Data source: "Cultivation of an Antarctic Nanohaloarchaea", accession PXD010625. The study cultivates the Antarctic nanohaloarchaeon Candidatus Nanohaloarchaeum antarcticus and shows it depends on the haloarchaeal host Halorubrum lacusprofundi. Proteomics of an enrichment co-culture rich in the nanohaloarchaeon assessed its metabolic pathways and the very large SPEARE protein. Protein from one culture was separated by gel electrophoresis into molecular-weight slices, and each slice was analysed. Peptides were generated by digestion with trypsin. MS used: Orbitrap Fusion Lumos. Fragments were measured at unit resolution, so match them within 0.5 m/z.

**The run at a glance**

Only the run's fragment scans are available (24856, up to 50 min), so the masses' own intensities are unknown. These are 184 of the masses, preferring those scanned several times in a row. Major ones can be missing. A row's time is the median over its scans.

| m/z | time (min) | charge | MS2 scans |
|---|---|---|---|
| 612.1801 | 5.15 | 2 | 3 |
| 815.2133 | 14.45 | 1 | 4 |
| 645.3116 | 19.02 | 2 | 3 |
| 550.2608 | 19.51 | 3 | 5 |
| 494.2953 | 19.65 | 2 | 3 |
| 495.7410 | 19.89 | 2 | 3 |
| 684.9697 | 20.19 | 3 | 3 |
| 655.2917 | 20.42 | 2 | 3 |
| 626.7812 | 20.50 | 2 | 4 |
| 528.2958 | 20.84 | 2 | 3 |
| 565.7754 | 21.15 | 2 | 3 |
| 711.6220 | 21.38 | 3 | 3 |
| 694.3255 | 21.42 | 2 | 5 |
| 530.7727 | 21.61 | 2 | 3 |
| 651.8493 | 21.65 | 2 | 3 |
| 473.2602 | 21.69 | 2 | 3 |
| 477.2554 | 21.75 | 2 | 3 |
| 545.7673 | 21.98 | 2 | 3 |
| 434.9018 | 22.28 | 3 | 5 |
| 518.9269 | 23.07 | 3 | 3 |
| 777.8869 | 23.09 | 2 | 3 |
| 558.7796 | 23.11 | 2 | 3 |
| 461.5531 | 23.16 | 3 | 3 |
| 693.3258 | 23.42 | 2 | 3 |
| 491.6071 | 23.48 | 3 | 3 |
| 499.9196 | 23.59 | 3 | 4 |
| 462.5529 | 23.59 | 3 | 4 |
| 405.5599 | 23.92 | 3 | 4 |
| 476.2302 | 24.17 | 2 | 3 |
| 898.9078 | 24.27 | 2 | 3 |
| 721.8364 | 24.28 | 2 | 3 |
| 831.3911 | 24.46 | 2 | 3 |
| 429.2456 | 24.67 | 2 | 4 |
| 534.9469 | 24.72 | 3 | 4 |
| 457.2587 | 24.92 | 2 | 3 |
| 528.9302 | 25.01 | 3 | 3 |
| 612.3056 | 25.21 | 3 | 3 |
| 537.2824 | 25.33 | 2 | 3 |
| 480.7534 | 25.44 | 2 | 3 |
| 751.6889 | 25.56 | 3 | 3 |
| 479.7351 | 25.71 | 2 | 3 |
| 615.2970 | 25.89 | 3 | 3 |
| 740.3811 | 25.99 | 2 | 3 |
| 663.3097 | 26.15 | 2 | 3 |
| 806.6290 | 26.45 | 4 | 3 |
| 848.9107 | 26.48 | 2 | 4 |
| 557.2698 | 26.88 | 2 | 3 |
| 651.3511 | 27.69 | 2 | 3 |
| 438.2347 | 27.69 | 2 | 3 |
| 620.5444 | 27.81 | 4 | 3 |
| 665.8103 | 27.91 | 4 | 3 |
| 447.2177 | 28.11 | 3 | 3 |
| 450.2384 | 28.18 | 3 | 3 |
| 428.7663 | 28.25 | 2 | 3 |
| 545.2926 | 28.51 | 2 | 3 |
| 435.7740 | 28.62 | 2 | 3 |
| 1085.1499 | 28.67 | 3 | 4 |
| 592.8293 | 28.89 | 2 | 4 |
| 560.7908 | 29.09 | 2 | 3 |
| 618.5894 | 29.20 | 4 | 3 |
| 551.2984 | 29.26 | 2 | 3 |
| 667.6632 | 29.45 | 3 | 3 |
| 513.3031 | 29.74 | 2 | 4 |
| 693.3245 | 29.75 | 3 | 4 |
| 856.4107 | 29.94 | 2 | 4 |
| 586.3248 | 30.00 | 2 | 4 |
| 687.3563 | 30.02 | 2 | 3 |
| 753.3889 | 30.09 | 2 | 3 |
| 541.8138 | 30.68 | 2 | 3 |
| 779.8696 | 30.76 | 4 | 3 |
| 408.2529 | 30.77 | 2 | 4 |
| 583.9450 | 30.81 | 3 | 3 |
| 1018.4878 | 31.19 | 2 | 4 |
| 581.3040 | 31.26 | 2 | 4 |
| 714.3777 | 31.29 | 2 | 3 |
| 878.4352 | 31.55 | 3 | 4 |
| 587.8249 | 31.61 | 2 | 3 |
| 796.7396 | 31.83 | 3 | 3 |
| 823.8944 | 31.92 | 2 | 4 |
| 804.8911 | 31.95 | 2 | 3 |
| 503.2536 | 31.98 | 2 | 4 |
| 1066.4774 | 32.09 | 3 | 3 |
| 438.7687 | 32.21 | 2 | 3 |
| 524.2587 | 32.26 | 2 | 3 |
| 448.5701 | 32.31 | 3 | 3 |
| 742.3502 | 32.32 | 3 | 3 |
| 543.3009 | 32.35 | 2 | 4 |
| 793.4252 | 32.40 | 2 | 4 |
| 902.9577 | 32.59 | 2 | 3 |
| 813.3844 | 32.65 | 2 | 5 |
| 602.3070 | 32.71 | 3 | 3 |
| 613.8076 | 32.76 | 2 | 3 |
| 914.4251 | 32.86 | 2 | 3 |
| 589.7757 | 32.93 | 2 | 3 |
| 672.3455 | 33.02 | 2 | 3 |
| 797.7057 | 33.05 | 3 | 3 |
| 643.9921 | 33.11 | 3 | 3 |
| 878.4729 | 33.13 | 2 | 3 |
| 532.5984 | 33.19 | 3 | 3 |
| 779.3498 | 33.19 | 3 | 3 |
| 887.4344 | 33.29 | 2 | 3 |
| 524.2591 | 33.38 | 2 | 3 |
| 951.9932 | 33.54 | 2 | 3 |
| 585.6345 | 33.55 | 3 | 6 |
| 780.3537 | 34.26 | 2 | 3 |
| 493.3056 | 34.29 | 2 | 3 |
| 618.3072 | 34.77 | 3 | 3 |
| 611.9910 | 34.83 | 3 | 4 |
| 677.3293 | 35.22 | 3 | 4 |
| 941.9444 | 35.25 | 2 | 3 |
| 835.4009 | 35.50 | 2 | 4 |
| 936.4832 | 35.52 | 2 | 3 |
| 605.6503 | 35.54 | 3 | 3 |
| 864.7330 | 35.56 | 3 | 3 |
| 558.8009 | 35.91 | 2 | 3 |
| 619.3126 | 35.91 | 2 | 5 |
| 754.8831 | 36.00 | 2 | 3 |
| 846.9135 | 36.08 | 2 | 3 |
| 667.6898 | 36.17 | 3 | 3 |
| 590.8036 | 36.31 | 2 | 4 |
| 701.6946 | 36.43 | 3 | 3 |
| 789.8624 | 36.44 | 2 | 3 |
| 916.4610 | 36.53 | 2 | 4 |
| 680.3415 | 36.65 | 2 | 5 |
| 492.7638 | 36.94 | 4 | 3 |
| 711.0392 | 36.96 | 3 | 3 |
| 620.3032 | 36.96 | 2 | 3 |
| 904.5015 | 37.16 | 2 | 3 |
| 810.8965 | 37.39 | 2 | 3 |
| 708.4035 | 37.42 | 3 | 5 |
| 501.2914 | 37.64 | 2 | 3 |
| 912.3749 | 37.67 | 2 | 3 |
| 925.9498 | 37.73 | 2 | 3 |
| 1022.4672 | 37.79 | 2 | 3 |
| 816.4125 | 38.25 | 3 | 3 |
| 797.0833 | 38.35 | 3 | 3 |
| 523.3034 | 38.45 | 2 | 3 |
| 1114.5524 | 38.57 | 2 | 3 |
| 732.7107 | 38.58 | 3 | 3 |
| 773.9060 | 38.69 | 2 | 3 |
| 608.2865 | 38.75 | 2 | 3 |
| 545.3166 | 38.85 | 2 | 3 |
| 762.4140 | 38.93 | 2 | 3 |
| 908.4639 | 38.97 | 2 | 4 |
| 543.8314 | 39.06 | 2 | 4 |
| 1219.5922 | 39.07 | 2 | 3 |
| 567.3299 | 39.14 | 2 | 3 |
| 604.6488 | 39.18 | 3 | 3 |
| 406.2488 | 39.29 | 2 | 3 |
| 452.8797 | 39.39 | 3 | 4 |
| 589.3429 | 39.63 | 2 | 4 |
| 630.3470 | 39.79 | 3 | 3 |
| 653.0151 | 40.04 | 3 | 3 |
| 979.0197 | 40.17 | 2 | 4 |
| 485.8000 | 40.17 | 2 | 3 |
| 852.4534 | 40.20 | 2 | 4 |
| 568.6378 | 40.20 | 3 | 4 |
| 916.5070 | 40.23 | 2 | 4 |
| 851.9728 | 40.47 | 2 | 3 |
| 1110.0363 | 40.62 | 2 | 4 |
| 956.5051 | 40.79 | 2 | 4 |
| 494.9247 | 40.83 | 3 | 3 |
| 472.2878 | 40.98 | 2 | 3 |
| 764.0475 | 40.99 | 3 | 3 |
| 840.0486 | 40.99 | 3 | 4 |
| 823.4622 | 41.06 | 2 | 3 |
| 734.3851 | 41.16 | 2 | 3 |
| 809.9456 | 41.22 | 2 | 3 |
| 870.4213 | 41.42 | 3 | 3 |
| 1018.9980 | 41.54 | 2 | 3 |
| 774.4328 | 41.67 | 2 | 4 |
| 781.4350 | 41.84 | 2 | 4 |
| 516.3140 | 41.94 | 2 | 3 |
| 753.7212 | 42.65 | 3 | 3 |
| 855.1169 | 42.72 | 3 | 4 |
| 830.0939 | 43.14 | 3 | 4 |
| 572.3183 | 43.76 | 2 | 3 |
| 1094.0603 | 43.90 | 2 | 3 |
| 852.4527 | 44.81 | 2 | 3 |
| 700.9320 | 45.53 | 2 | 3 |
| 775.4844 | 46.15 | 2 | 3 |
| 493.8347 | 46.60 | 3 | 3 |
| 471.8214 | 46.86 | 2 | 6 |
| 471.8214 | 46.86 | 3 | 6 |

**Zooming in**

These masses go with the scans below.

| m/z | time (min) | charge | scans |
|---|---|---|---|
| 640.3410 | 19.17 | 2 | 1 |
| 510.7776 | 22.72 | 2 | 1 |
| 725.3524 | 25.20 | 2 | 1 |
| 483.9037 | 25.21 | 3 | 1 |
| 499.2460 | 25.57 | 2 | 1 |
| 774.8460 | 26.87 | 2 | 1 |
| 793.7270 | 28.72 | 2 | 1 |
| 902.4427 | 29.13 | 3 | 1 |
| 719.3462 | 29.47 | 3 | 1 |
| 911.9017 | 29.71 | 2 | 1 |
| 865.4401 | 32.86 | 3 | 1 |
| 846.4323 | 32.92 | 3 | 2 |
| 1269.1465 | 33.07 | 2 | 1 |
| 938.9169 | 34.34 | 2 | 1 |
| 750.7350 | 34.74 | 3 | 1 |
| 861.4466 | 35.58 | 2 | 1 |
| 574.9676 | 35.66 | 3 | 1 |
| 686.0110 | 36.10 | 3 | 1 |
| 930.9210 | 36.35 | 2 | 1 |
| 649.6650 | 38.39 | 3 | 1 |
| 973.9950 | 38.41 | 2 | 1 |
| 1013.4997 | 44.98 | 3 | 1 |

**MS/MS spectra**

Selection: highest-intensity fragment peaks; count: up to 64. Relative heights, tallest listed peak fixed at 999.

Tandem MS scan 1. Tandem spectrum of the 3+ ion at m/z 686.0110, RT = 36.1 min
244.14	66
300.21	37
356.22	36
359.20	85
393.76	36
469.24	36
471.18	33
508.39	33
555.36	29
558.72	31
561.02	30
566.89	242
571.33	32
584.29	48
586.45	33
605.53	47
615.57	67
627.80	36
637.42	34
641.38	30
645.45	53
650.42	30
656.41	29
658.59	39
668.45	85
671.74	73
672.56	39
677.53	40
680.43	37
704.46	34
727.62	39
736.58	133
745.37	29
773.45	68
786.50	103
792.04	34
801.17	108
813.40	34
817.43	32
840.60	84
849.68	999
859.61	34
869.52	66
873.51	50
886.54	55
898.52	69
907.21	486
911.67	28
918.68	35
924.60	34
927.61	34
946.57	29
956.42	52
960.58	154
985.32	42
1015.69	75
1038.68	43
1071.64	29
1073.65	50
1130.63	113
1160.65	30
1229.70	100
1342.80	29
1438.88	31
Fragment annotation:
- 849.68: y15^2+
- 907.21: y16^2+ or b17^2+
- 566.89: y15^3+
- 736.58: y13^2+
- 1130.63: y10
- 801.17: y14^2+
- 1229.70: y11
- 359.20: b4
- 840.60: y15-18^2+
- 1015.69: y9
- 773.45: y7
- 615.57: y11^2+
- 869.52: y8-17
- 886.54: y8
- 645.45: y6
- 508.39: y9^2+
- 571.33: y5-17
- 1342.80: y12
Match: SGVDPEEIVDELQGTRSPK - 99%

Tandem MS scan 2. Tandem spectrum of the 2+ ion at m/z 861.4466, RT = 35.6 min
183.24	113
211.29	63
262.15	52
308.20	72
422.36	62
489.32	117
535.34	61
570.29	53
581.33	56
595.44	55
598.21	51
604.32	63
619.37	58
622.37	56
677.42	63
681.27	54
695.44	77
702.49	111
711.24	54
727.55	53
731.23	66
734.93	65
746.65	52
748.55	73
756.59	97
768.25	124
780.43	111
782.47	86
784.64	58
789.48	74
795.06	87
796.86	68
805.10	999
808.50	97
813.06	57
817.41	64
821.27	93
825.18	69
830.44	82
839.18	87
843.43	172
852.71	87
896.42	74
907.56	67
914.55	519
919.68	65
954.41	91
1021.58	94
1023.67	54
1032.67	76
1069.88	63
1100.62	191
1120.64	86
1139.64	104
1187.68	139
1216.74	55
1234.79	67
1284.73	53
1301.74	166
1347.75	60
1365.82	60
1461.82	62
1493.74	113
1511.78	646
Fragment annotation:
- 805.10: y14^2+
- 1511.78: y13
- 914.55: y8
- 1100.62: y9
- 1301.74: y11
- 1187.68: y10
- 489.32: y4
- 1493.74: y13-18
- 183.24: a2
- 702.49: y6
- 780.43: a7
- 756.59: y13^2+
- 808.50: b7
- 852.71: prec-18^2+
- 308.20: b3
- 817.41: y7
- 604.32: b6-18
- 211.29: b2
- 535.34: b5
- 1347.75: b12
- 622.37: b6
- 1216.74: b11-17
- 1284.73: y11-17
- 262.15: y2
Match: LPPLNSWPDNVNLDK - 99%

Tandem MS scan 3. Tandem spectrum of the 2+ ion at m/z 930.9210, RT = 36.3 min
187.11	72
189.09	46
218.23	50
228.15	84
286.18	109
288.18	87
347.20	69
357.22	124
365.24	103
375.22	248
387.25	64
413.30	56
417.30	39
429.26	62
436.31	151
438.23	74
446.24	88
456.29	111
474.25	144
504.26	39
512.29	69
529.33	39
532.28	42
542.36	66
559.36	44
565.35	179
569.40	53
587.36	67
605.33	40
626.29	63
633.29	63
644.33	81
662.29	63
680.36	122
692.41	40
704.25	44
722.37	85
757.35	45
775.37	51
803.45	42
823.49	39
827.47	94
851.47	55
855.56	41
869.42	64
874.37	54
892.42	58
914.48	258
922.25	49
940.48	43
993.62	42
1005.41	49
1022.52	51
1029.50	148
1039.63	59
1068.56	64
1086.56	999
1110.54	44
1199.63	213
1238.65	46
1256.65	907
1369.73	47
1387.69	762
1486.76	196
Fragment annotation:
- 1086.56: y10
- 1256.65: y12
- 1387.69: y13
- 914.48: y8
- 375.22: b4
- 1199.63: y11
- 1486.76: y14
- 565.35: y5
- 436.31: y4
- 1029.50: y9
- 474.25: b5
- 357.22: b4-18
- 680.36: y6
- 456.29: b5-18
- 365.24: y3
- 827.47: y7
- 446.24: a5
- 228.15: b3-18
- 644.33: b7-18
- 587.36: b6-18
- 1068.56: y10-18
- 775.37: b8
- 1369.73: y13-18
- 189.09: b2
- 1238.65: y12-18
- 757.35: b8-18
- 605.33: b6
Match: STGEVMGIGDSFDEAFAK - 99%

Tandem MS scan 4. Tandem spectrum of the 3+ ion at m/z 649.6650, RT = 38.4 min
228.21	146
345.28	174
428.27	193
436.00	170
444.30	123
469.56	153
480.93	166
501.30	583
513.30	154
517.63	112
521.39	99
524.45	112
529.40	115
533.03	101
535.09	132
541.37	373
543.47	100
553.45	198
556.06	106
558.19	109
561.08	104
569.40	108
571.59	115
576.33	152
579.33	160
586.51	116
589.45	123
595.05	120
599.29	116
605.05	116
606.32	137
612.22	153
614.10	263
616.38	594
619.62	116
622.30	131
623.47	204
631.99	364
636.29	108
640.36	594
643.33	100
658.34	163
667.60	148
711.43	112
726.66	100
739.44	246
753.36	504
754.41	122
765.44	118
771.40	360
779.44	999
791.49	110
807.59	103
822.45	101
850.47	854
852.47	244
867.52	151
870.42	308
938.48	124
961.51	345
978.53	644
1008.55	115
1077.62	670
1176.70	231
Fragment annotation:
- 779.44: y7
- 850.47: y8
- 1077.62: y10
- 978.53: y9
- 616.38: y6
- 640.36: b6-18
- 501.30: y5
- 753.36: b7-18
- 771.40: b7
- 870.42: b8
- 852.47: b8-18
- 1176.70: y11
- 345.28: y3
- 658.34: b6
- 444.30: y4
Match: ETPTDNIVVQAYDGVLGR - 99%

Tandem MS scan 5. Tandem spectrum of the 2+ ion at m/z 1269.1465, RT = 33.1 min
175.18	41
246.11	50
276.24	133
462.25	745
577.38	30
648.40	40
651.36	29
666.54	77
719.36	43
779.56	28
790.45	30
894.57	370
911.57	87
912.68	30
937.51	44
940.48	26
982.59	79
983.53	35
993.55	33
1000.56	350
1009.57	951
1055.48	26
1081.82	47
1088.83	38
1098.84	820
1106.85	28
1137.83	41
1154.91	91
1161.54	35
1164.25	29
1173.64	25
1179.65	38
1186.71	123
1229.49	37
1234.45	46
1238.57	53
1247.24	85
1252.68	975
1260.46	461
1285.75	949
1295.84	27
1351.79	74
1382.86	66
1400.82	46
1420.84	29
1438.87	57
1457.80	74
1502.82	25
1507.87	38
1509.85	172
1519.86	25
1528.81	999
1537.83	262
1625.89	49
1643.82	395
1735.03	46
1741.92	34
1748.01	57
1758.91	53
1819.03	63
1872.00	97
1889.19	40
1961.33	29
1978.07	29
Fragment annotation:
- 1528.81: y16
- 1252.68: b12
- 1009.57: b9
- 1285.75: y13
- 1098.84: y22^2+
- 462.25: y4
- 1260.46: prec-18^2+
- 1643.82: y17
- 894.57: b8
- 1000.56: y10
- 1537.83: b15
- 1509.85: a15
- 276.24: y2
- 1186.71: y12
- 1872.00: y19
- 982.59: y10-18
- 666.54: b6
- 1457.80: y15
- 1351.79: b13
- 1382.86: y14-18
- 1819.03: b18
- 1438.87: b14
- 1748.01: b17
- 1758.91: y18
- 1625.89: y17-18
- 1400.82: y14
- 719.36: y7
- 175.18: y1
- 1137.83: b11
- 1741.92: y18-17
- 577.38: y5
- 790.45: y8
- 1420.84: b14-18
- 779.56: b7
- 1519.86: b15-18
Match: LVEPARLDDAGDVSVPLAAADGETR - 99%

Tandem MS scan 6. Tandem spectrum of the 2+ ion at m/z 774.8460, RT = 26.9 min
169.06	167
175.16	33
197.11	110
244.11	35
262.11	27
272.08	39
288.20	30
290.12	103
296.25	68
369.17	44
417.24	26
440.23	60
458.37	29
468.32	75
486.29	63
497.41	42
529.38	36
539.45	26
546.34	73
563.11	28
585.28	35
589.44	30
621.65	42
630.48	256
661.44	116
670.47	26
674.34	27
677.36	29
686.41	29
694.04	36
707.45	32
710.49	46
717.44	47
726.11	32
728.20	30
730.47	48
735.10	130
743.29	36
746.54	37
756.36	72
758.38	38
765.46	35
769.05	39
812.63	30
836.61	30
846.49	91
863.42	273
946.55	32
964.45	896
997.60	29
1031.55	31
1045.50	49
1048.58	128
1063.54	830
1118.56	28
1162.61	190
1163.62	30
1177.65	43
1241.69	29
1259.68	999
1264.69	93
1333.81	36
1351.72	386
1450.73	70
Fragment annotation:
- 1259.68: y11
- 964.45: y8
- 1063.54: y9
- 863.42: y7
- 630.48: y11^2+
- 1162.61: y10
- 661.44: y5
- 290.12: b2
- 846.49: y7-17
- 468.32: b4-18
- 546.34: y4
- 486.29: b4
- 1045.50: y9-18
- 710.49: y12^2+
- 369.17: b3-18
- 272.08: b2-18
- 758.38: y6-18
- 529.38: y4-17
- 585.28: b5
- 175.16: y1
- 946.55: y8-18
- 288.20: y2
- 1163.62: y10 isotope
- 458.37: a4
- 1241.69: y11-18
- 686.41: b6
- 262.11: a2
- 417.24: y3
Match: EC(cam)PVVTSDDEELR - 99%

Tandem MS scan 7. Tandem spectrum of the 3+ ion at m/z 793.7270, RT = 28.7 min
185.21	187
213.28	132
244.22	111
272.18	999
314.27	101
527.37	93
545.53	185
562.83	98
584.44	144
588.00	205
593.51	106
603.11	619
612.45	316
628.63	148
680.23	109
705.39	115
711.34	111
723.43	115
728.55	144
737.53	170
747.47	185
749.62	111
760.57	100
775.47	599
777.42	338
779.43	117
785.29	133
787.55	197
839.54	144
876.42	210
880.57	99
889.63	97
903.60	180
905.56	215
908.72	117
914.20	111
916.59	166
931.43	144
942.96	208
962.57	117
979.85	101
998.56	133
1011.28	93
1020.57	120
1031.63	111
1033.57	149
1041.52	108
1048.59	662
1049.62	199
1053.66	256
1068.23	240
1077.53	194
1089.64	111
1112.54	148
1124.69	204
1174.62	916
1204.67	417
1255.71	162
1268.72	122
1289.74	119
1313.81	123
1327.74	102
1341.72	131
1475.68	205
Fragment annotation:
- 1174.62: y11
- 603.11: b11^2+
- 775.47: b7
- 1204.67: b11
- 612.45: b6
- 1068.23: b20^2+
- 905.56: y8
- 1475.68: y14
- 588.00: y11^2+ or b17^3+
- 787.55: prec-18^3+
- 1077.53: y10
- 545.53: b10^2+
- 747.47: a7
- 903.60: b8
- 737.53: b14^2+
- 728.55: b14-18^2+
- 584.44: a6
- 1020.57: y9
- 1289.74: y12
- 705.39: y6
- 1089.64: b10
- 244.22: y2
- 680.23: b13^2+ or y19^3+
- 1011.28: b19^2+
Match: RAIASIYKGEDPGDLSSMENPK as its M+1 isotope - 99%

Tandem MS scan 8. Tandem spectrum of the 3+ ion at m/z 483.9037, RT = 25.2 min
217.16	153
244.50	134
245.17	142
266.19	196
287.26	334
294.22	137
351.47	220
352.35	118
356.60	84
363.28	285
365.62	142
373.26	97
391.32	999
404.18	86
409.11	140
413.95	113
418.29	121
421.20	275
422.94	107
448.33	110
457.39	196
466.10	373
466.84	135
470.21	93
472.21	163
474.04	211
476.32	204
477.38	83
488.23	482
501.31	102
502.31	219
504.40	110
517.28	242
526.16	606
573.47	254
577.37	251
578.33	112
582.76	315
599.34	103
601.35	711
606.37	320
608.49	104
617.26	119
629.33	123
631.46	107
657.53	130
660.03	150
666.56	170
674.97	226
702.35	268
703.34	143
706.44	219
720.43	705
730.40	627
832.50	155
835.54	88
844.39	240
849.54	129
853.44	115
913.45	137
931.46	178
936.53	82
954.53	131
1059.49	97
Fragment annotation:
- 391.32: y3
- 601.35: b5
- 720.43: y6
- 730.40: b6
- 488.23: b4
- 466.10: b8^2+
- 606.37: y5
- 844.39: b7
- 674.97: y11^2+
- 502.31: y4-17
- 457.39: b8-18^2+
- 931.46: b8
- 217.16: b2
- 294.22: y2
- 913.45: b8-18
- 849.54: y7
- 422.94: b7^2+
- 501.31: y4-18
- 373.26: b3
- 1059.49: b9
- 470.21: b4-18
Match: TDRDLENSQPFK - 99%

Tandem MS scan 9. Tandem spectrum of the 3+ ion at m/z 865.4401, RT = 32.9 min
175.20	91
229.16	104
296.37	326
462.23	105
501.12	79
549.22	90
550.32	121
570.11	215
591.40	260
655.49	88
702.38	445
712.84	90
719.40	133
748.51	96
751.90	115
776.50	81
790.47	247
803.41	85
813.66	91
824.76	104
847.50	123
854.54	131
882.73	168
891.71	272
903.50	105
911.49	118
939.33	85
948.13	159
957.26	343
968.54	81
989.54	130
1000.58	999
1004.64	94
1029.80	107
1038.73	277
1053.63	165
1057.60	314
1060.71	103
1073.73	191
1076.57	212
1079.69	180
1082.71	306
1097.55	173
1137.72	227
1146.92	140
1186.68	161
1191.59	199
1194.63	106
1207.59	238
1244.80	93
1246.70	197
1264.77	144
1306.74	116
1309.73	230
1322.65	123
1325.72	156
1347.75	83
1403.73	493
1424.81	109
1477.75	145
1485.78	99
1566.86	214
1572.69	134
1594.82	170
Fragment annotation:
- 1000.58: y10
- 702.38: y7-17
- 1082.71: y11-17
- 790.47: y8
- 1309.73: b12
- 1137.72: b10
- 1191.59: y23^2+
- 1594.82: b15
- 1186.68: y12
- 1477.75: b14-18
- 719.40: y7
- 550.32: y11^2+ or b5-17
- 1194.63: b11
- 462.23: y4
- 903.50: y9
- 748.51: b14^2+
- 813.66: y17-18^2+
- 175.20: y1
- 655.49: b12^2+
- 501.12: y10^2+
Match: LVE(cam)PARLDDAGDVSVPLAAADGETR - 25%; else LVEPARLD(cam)DAGDVSVPLAAADGETR - 20%; else LVEPARLDD(cam)AGDVSVPLAAADGETR - 20%
Positional isomers that this scan does not fully resolve.

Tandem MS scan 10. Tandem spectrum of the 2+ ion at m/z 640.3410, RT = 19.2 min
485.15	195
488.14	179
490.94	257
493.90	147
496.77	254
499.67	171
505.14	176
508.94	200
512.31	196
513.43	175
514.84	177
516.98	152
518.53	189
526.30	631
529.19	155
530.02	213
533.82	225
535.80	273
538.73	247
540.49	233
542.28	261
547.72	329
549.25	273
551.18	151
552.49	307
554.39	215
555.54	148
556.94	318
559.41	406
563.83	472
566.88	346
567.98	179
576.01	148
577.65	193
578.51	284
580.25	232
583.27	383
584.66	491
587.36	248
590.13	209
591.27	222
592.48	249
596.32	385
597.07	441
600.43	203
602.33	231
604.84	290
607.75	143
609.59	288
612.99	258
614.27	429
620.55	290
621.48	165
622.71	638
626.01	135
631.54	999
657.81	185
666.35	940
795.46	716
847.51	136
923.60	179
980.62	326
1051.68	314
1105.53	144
Fragment annotation:
- 631.54: prec-18^2+
- 666.35: y6
- 795.46: y7
- 526.30: y10^2+
- 614.27: b6
- 596.32: b6-18
- 980.62: y9
- 1051.68: y10
- 490.94: y9^2+
- 485.15: b5
- 923.60: y8
- 576.01: y11^2+
- 1105.53: b11
Match: EVAGKEPTGHVR - 95%

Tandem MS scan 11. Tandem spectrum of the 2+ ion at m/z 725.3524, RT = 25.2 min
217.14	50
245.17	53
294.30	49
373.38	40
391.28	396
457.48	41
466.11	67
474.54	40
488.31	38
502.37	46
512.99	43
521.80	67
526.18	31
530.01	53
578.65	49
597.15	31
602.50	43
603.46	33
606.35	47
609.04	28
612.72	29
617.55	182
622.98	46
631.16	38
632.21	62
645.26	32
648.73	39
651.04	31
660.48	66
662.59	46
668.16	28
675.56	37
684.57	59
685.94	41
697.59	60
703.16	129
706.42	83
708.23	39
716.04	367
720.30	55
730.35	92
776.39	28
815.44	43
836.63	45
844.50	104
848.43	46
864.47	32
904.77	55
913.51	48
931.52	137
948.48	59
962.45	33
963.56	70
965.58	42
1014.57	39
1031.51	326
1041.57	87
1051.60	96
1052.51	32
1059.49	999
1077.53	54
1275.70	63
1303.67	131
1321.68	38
The same neutral mass as scan 8, at another charge and at about the same time. Recurring here: that scan's b6, b7, b8, b9, y2, y3, y5 and y6.
Fragment annotation:
- 1059.49: b9
- 391.28: y3
- 716.04: prec-18^2+
- 1031.51: a9
- 617.55: y10^2+
- 931.52: b8
- 1303.67: b11
- 844.50: b7
- 730.35: b6
- 1041.57: b9-18
- 720.30: y6
- 1077.53: y9
- 217.14: b2
- 294.30: y2
- 913.51: b8-18
- 606.35: y5
- 502.37: y4-17
- 488.31: b4
- 962.45: y8
Match: TDRDLENSQPFK - 99%

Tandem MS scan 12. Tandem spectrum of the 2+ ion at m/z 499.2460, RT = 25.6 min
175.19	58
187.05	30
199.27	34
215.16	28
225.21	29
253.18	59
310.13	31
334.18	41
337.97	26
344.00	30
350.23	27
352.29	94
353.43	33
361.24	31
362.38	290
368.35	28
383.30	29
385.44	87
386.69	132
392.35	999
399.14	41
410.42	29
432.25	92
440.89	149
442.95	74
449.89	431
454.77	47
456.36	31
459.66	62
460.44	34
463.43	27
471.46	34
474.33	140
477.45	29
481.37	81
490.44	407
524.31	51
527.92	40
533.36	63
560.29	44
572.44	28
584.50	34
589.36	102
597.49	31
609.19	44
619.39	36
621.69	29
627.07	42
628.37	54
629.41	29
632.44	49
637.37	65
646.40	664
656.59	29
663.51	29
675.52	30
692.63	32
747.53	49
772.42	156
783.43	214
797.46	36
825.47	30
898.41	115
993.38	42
Fragment annotation:
- 392.35: y6^2+
- 646.40: y5
- 449.89: y7^2+
- 490.44: prec-18^2+
- 783.43: y6
- 440.89: y7-18^2+
- 474.33: y3
- 898.41: y7
- 589.36: y4
- 352.29: b3
- 637.37: b6
- 175.19: y1
- 628.37: y5-18
- 524.31: b5
- 334.18: b3-18
- 619.39: b6-18
- 456.36: y3-18
- 361.24: y2
- 572.44: y4-17
- 215.16: b2
Match: VDHGDIWR - 99%

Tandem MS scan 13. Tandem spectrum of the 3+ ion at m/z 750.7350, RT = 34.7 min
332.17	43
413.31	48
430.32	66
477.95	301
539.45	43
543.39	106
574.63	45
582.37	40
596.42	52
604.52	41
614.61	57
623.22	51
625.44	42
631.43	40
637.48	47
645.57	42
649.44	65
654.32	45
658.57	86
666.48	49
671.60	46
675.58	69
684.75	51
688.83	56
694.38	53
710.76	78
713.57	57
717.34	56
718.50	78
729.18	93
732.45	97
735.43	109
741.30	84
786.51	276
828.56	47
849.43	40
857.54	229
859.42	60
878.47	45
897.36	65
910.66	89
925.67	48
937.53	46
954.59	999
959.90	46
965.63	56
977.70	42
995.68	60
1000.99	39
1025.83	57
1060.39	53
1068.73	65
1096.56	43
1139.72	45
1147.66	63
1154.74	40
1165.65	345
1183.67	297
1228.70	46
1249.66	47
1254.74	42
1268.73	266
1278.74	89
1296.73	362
Fragment annotation:
- 954.59: y10
- 1296.73: b12
- 1165.65: b11-18
- 477.95: y10^2+
- 1183.67: b11
- 786.51: y8
- 1268.73: a12
- 857.54: y9
- 735.43: y15^2+
- 543.39: y5
- 910.66: y18^2+
- 1278.74: b12-18
- 658.57: y6
- 430.32: y4
- 995.68: b9
- 1025.83: y20^2+
- 666.48: b6-18
- 878.47: b8-18
- 1096.56: b10
- 332.17: b3
- 1154.74: y12
Match: EAMVPRPDVTSIPAGADLAAIR - 99%

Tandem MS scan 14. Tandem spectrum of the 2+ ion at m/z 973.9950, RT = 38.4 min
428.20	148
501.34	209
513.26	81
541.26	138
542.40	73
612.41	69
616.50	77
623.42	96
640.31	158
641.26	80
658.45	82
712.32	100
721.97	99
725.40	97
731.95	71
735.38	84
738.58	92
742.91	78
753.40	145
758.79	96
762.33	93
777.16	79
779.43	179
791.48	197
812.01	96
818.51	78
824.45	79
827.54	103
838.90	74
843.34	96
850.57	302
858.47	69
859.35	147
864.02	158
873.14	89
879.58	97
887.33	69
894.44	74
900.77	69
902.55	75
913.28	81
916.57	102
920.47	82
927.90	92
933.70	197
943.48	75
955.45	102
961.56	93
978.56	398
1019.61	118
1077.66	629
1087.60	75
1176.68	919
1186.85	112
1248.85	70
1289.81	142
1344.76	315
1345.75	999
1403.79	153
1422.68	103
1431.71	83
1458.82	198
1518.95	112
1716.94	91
The same neutral mass as scan 4, in a different charge state and at about the same time. Recurring here: scan 4's b6, y5, y6, y7, y8, y9, y10 and y11.
Fragment annotation:
- 1176.68: y11
- 1077.66: y10
- 978.56: y9
- 850.57: y8
- 501.34: y5
- 779.43: y7
- 640.31: b6-18
- 1403.79: y13
- 753.40: b7-18
- 1289.81: y12
- 1518.95: y14
- 961.56: y9-17
- 1716.94: y16
- 658.45: b6
- 616.50: y6
Match: ETPTDNIVVQAYDGVLGR - 99%

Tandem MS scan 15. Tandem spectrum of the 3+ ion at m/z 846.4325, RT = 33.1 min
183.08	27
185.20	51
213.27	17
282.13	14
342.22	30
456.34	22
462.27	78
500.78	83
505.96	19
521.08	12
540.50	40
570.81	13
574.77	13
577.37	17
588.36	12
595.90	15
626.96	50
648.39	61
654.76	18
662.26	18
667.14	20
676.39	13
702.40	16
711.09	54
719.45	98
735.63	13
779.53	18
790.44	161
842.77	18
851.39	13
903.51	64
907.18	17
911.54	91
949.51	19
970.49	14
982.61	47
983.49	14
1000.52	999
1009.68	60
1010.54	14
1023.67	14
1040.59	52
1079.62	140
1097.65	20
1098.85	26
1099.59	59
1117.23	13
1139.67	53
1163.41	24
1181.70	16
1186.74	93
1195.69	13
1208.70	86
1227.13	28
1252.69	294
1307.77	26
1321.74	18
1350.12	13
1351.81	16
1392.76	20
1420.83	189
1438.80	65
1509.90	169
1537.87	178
Same neutral mass as scan 5, at another charge and at about the same time. Shared peaks include scan 5's b14, b15, y4, y7, y8, y10, y12 and y22^2+.
Fragment annotation:
- 1000.52: y10
- 1252.69: b12
- 1420.83: b14-18
- 1537.87: b15
- 1509.90: a15
- 790.44: y8
- 719.45: y7
- 1186.74: y12
- 500.78: y10^2+
- 462.27: y4
- 1438.80: b14
- 903.51: y9
- 648.39: y6
- 1009.68: b9
- 1099.59: y11
- 711.09: b14-18^2+
- 185.20: a2
- 626.96: b12^2+
- 982.61: y10-18
- 342.22: b3
- 1098.85: y22^2+
- 1163.41: y23^2+
- 213.27: b2
- 1010.54: b9 isotope
- 983.49: y10-18 isotope
Match: LVEPARLDDAGDVSVPLAAADGETR - 99%

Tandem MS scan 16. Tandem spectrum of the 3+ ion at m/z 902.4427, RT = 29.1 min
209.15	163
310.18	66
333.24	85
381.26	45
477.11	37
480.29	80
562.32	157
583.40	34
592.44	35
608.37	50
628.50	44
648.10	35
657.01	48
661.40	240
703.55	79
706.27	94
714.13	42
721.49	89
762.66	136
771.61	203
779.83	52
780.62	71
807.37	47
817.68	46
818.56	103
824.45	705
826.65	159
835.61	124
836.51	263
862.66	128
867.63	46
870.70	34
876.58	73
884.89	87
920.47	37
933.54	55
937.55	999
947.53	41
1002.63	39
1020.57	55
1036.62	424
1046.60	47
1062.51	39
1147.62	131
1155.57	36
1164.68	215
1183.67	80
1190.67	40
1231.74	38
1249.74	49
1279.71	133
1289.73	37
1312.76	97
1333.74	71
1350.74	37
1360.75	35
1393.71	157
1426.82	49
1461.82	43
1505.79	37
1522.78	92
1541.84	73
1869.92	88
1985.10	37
Fragment annotation:
- 937.55: y8
- 824.45: y7
- 1036.62: y9
- 836.51: b8
- 661.40: y6
- 1164.68: y10
- 771.61: b14^2+
- 209.15: b2
- 826.65: b15-18^2+
- 1393.71: y12
- 562.32: y5
- 1279.71: y11
- 1147.62: y10-17
- 835.61: b15^2+
- 818.56: b8-18
- 1312.76: b12
- 1522.78: y13
- 721.49: b7
- 1869.92: y16
- 884.89: b16^2+
- 333.24: y3
- 1183.67: b11
- 480.29: b5
- 703.55: b7-18
- 1541.84: b14
- 310.18: b3
- 1020.57: b10
- 933.54: b9
- 608.37: b6
- 1426.82: b13
- 657.01: b12^2+
- 807.37: y7-17
- 381.26: b4
- 714.13: b13^2+
- 1002.63: b10-18
- 920.47: y8-17
- 1505.79: y13-17
- 1985.10: y17
- 592.44: b11^2+
- 648.10: b12-18^2+
Match: AHTAVKIDPSYENDQVIYVNDASR - 99%

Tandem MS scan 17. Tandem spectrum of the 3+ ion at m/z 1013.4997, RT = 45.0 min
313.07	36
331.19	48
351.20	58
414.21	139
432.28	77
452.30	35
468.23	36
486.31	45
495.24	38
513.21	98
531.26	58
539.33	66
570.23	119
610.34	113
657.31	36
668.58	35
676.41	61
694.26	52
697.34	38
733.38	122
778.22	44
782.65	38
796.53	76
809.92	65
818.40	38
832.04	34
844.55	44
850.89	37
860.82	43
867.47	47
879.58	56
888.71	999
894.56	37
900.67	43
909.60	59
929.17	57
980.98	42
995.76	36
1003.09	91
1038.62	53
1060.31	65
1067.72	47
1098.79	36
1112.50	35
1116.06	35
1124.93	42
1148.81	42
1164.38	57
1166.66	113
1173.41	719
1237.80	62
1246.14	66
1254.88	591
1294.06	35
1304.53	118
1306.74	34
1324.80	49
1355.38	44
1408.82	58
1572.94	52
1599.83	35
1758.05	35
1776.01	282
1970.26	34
Fragment annotation:
- 888.71: y16^2+
- 1173.41: y21^2+
- 1254.88: y22^2+
- 1776.01: y16
- 414.21: b4-18
- 1304.53: y23^2+
- 610.34: y6
- 513.21: b5-18
- 432.28: b4
- 796.53: y8
- 539.33: y5
- 1060.31: y19^2+
- 676.41: b6-18
- 909.60: y9
- 531.26: b5
- 351.20: y3
- 879.58: y16-18^2+
- 1038.62: y10
- 694.26: b6
- 331.19: b3
- 697.34: y13^2+
- 313.07: b3-18
- 1758.05: y16-18
- 452.30: y4
Match: TDNTVYPEDLDPRELIEELSVASTFGK - 99%

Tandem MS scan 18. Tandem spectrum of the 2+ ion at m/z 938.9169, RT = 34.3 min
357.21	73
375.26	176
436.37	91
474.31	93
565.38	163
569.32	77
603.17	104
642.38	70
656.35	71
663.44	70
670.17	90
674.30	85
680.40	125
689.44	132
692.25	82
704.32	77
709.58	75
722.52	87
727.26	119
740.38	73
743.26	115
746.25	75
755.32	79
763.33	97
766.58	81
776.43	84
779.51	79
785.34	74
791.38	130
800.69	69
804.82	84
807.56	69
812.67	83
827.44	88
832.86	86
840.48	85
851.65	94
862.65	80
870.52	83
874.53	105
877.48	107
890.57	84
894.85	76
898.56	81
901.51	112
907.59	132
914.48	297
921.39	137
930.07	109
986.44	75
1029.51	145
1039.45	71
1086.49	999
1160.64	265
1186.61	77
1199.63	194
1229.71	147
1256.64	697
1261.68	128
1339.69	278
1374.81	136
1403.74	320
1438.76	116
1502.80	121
Relative to scan 3, the neutral mass is about 15.99 Da heavier. Shared peaks include that scan's y5, y6, y7, y8, y9, y10, y11 and y12. Shifted by that mass: scan 3's b8 to 791.38, y13 to 1403.74, y14 to 1502.80.
Fragment annotation:
- 1086.49: y10
- 1256.64: y12
- 1403.74: y13
- 914.48: y8
- 1199.63: y11
- 375.26: b4
- 565.38: y5
- 1029.51: y9
- 791.38: b8
- 680.40: y6
- 1502.80: y14
- 930.07: prec-18^2+
- 763.33: a8
- 474.31: b5
- 436.37: y4
- 827.44: y7
- 357.21: b4-18
- 663.44: y6-17
- 807.56: y15-18^2+
Match: STGEVM(ox)GIGDSFDEAFAK - 99%

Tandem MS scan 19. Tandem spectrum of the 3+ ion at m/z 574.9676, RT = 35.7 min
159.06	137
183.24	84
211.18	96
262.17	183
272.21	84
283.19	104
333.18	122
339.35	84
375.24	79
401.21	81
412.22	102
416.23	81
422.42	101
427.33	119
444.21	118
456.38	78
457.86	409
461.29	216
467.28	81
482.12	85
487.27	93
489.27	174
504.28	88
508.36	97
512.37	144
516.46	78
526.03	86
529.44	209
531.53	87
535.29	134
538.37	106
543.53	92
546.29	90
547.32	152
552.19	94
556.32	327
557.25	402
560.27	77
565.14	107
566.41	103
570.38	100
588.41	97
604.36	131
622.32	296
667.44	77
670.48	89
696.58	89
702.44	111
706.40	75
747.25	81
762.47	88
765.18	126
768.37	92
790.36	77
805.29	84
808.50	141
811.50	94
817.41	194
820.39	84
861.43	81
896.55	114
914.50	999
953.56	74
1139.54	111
Fragment annotation:
- 914.50: y8
- 457.86: y8^2+
- 622.32: b6
- 817.41: y7
- 262.17: y2
- 489.27: y4
- 808.50: b7
- 159.06: immonium W
- 535.29: b5
- 604.36: b6-18
- 444.21: b8-18^2+
- 702.44: y6
- 570.38: y5-18
- 588.41: y5
- 211.18: b2
- 183.24: a2
- 375.24: y3
- 790.36: b7-18
Match: LPPLNSWPDNVNLDK as its M+1 isotope - 99%

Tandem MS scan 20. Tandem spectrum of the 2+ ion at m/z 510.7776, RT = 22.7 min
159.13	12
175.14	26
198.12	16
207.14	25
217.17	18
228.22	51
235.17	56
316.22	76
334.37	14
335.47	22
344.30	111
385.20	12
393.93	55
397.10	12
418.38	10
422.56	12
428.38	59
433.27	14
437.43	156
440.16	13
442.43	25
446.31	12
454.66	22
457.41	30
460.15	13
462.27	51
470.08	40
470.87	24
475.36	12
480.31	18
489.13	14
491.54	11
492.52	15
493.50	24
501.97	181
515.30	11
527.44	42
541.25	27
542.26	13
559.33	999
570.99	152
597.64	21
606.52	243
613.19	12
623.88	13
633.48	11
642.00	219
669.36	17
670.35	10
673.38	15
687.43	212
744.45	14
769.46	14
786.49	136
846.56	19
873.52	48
Fragment annotation:
- 559.33: y5
- 687.43: y6
- 501.97: prec-18^2+
- 437.43: y8^2+
- 786.49: y7
- 344.30: y6^2+
- 316.22: b3-18
- 428.38: y8-18^2+
- 235.17: b2
- 393.93: y7^2+
- 873.52: y8
- 175.14: y1
- 207.14: a2
Match: FSVKPGTER - 99%

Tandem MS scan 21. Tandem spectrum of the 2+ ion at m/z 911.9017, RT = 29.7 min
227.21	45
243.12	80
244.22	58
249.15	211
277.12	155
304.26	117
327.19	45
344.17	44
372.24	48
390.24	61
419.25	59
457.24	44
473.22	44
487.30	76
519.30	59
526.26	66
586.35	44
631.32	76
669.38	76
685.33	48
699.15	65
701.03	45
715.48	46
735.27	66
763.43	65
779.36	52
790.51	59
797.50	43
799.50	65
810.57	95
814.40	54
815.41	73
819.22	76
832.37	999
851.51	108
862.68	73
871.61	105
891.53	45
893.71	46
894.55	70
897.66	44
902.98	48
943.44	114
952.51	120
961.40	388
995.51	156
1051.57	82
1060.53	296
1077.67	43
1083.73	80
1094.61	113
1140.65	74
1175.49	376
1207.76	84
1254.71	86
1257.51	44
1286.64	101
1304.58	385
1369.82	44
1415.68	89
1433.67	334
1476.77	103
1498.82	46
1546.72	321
Fragment annotation:
- 832.37: y7
- 961.40: y8
- 1304.58: y11
- 1175.49: y10
- 1433.67: y12
- 1546.72: y13
- 1060.53: y9
- 249.15: a2
- 277.12: b2
- 304.26: y2
- 943.44: y8-18
- 1286.64: y11-18
- 1415.68: y12-18
- 815.41: y7-17
- 735.27: y6
- 763.43: b6
- 390.24: b3
- 519.30: b4
- 419.25: y3
- 814.40: y7-18
- 372.24: b3-18
- 902.98: prec-18^2+
Match: YILEEDVEPSNDDER - 99%

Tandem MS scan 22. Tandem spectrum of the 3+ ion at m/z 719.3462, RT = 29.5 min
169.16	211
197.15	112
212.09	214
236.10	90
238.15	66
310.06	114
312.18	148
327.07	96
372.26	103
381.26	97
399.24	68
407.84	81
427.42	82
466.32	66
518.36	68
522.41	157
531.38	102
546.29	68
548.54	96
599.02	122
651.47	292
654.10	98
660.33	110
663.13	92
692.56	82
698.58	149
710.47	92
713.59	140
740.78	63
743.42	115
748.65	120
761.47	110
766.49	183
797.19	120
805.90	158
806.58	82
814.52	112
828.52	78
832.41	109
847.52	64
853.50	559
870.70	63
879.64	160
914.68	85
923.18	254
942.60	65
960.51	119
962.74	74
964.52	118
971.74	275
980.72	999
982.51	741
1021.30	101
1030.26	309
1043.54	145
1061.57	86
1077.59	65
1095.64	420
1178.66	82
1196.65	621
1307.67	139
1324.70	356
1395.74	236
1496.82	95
Fragment annotation:
- 980.72: y17^2+
- 982.51: y8
- 1196.65: y10
- 853.50: y7
- 1095.64: y9
- 1324.70: y11
- 1030.26: y18^2+
- 651.47: y5
- 971.74: y17-18^2+
- 923.18: y16^2+
- 1395.74: y12
- 169.16: a2
- 766.49: y6
- 879.64: y15^2+
- 805.90: y14^2+
- 522.41: b10-18^2+
- 698.58: y12^2+
- 312.18: b3
- 1043.54: b10-18
- 713.59: prec-18^3+
- 1307.67: y11-17
- 599.02: y10^2+
- 960.51: b9
- 964.52: y8-18
- 743.42: b7-18
- 814.52: b8-18
- 197.15: b2
- 761.47: b7
- 660.33: b6
- 832.41: b8
- 531.38: b10^2+
- 654.10: y11-18^2+ or y17^3+
- 381.26: b4-18 or b7^2+
- 548.54: y9^2+
- 1496.82: y13
- 663.13: y11^2+
- 1061.57: b10
- 1178.66: y10-18
- 427.42: y7^2+
- 546.29: b5
- 399.24: b4
- 518.36: a5
- 466.32: y3
- 1077.59: y9-18
- 942.60: b9-18
- 870.70: y15-18^2+
Match: PVDSFNTAQTLESDGQKYR - 99%

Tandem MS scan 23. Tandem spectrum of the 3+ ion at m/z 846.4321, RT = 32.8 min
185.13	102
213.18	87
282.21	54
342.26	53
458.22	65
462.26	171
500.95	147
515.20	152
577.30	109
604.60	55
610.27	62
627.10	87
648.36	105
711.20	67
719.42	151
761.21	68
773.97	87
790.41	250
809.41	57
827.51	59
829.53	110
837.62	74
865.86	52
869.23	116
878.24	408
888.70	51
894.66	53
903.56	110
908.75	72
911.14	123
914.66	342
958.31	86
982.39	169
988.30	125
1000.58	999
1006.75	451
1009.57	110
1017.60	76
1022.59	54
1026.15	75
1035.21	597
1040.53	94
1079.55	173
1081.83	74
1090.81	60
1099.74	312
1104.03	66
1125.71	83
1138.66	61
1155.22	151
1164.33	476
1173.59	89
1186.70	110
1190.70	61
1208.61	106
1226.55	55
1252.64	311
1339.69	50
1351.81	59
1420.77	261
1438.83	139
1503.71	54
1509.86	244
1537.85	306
The same precursor as scan 15 and at about the same time. Shared peaks include scan 15's y6, y7, y8, y9, y10, y10^2+, y11 and y12.
Fragment annotation:
- 1000.58: y10
- 1099.74: y11
- 1252.64: b12
- 1537.85: b15
- 1420.77: b14-18
- 790.41: y8
- 462.26: y4
- 719.42: y7
- 500.95: y10^2+
- 1438.83: b14
- 1186.70: y12
- 903.56: y9
- 1009.57: b9
- 577.30: y5
- 648.36: y6
- 213.18: b2
- 627.10: b12^2+
- 1351.81: b13
- 342.26: b3
- 894.66: b8
Match: LVEPARLDDAGDVSVPLAAADGETR - 99%

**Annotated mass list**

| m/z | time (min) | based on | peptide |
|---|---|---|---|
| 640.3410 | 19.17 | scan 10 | EVAGKEPTGHVR |
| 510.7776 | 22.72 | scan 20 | FSVKPGTER |
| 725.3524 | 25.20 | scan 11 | TDRDLENSQPFK |
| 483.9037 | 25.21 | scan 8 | TDRDLENSQPFK |
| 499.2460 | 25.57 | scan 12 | VDHGDIWR |
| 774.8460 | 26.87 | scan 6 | EC(cam)PVVTSDDEELR |
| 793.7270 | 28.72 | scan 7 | RAIASIYKGEDPGDLSSMENPK as its M+1 isotope |
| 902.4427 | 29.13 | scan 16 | AHTAVKIDPSYENDQVIYVNDASR |
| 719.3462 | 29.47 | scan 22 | PVDSFNTAQTLESDGQKYR |
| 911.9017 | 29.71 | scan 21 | YILEEDVEPSNDDER |
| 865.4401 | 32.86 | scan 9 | LVE(cam)PARLDDAGDVSVPLAAADGETR (only a guess) |
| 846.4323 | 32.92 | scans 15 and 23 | LVEPARLDDAGDVSVPLAAADGETR |
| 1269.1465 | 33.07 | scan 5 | LVEPARLDDAGDVSVPLAAADGETR |
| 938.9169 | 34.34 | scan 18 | STGEVM(ox)GIGDSFDEAFAK |
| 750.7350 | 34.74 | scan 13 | EAMVPRPDVTSIPAGADLAAIR |
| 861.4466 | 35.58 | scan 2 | LPPLNSWPDNVNLDK |
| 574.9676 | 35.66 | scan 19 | LPPLNSWPDNVNLDK as its M+1 isotope |
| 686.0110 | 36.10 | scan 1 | SGVDPEEIVDELQGTRSPK |
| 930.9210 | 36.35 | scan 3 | STGEVMGIGDSFDEAFAK |
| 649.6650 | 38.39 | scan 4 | ETPTDNIVVQAYDGVLGR |
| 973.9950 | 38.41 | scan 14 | ETPTDNIVVQAYDGVLGR |
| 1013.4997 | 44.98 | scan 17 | TDNTVYPEDLDPRELIEELSVASTFGK |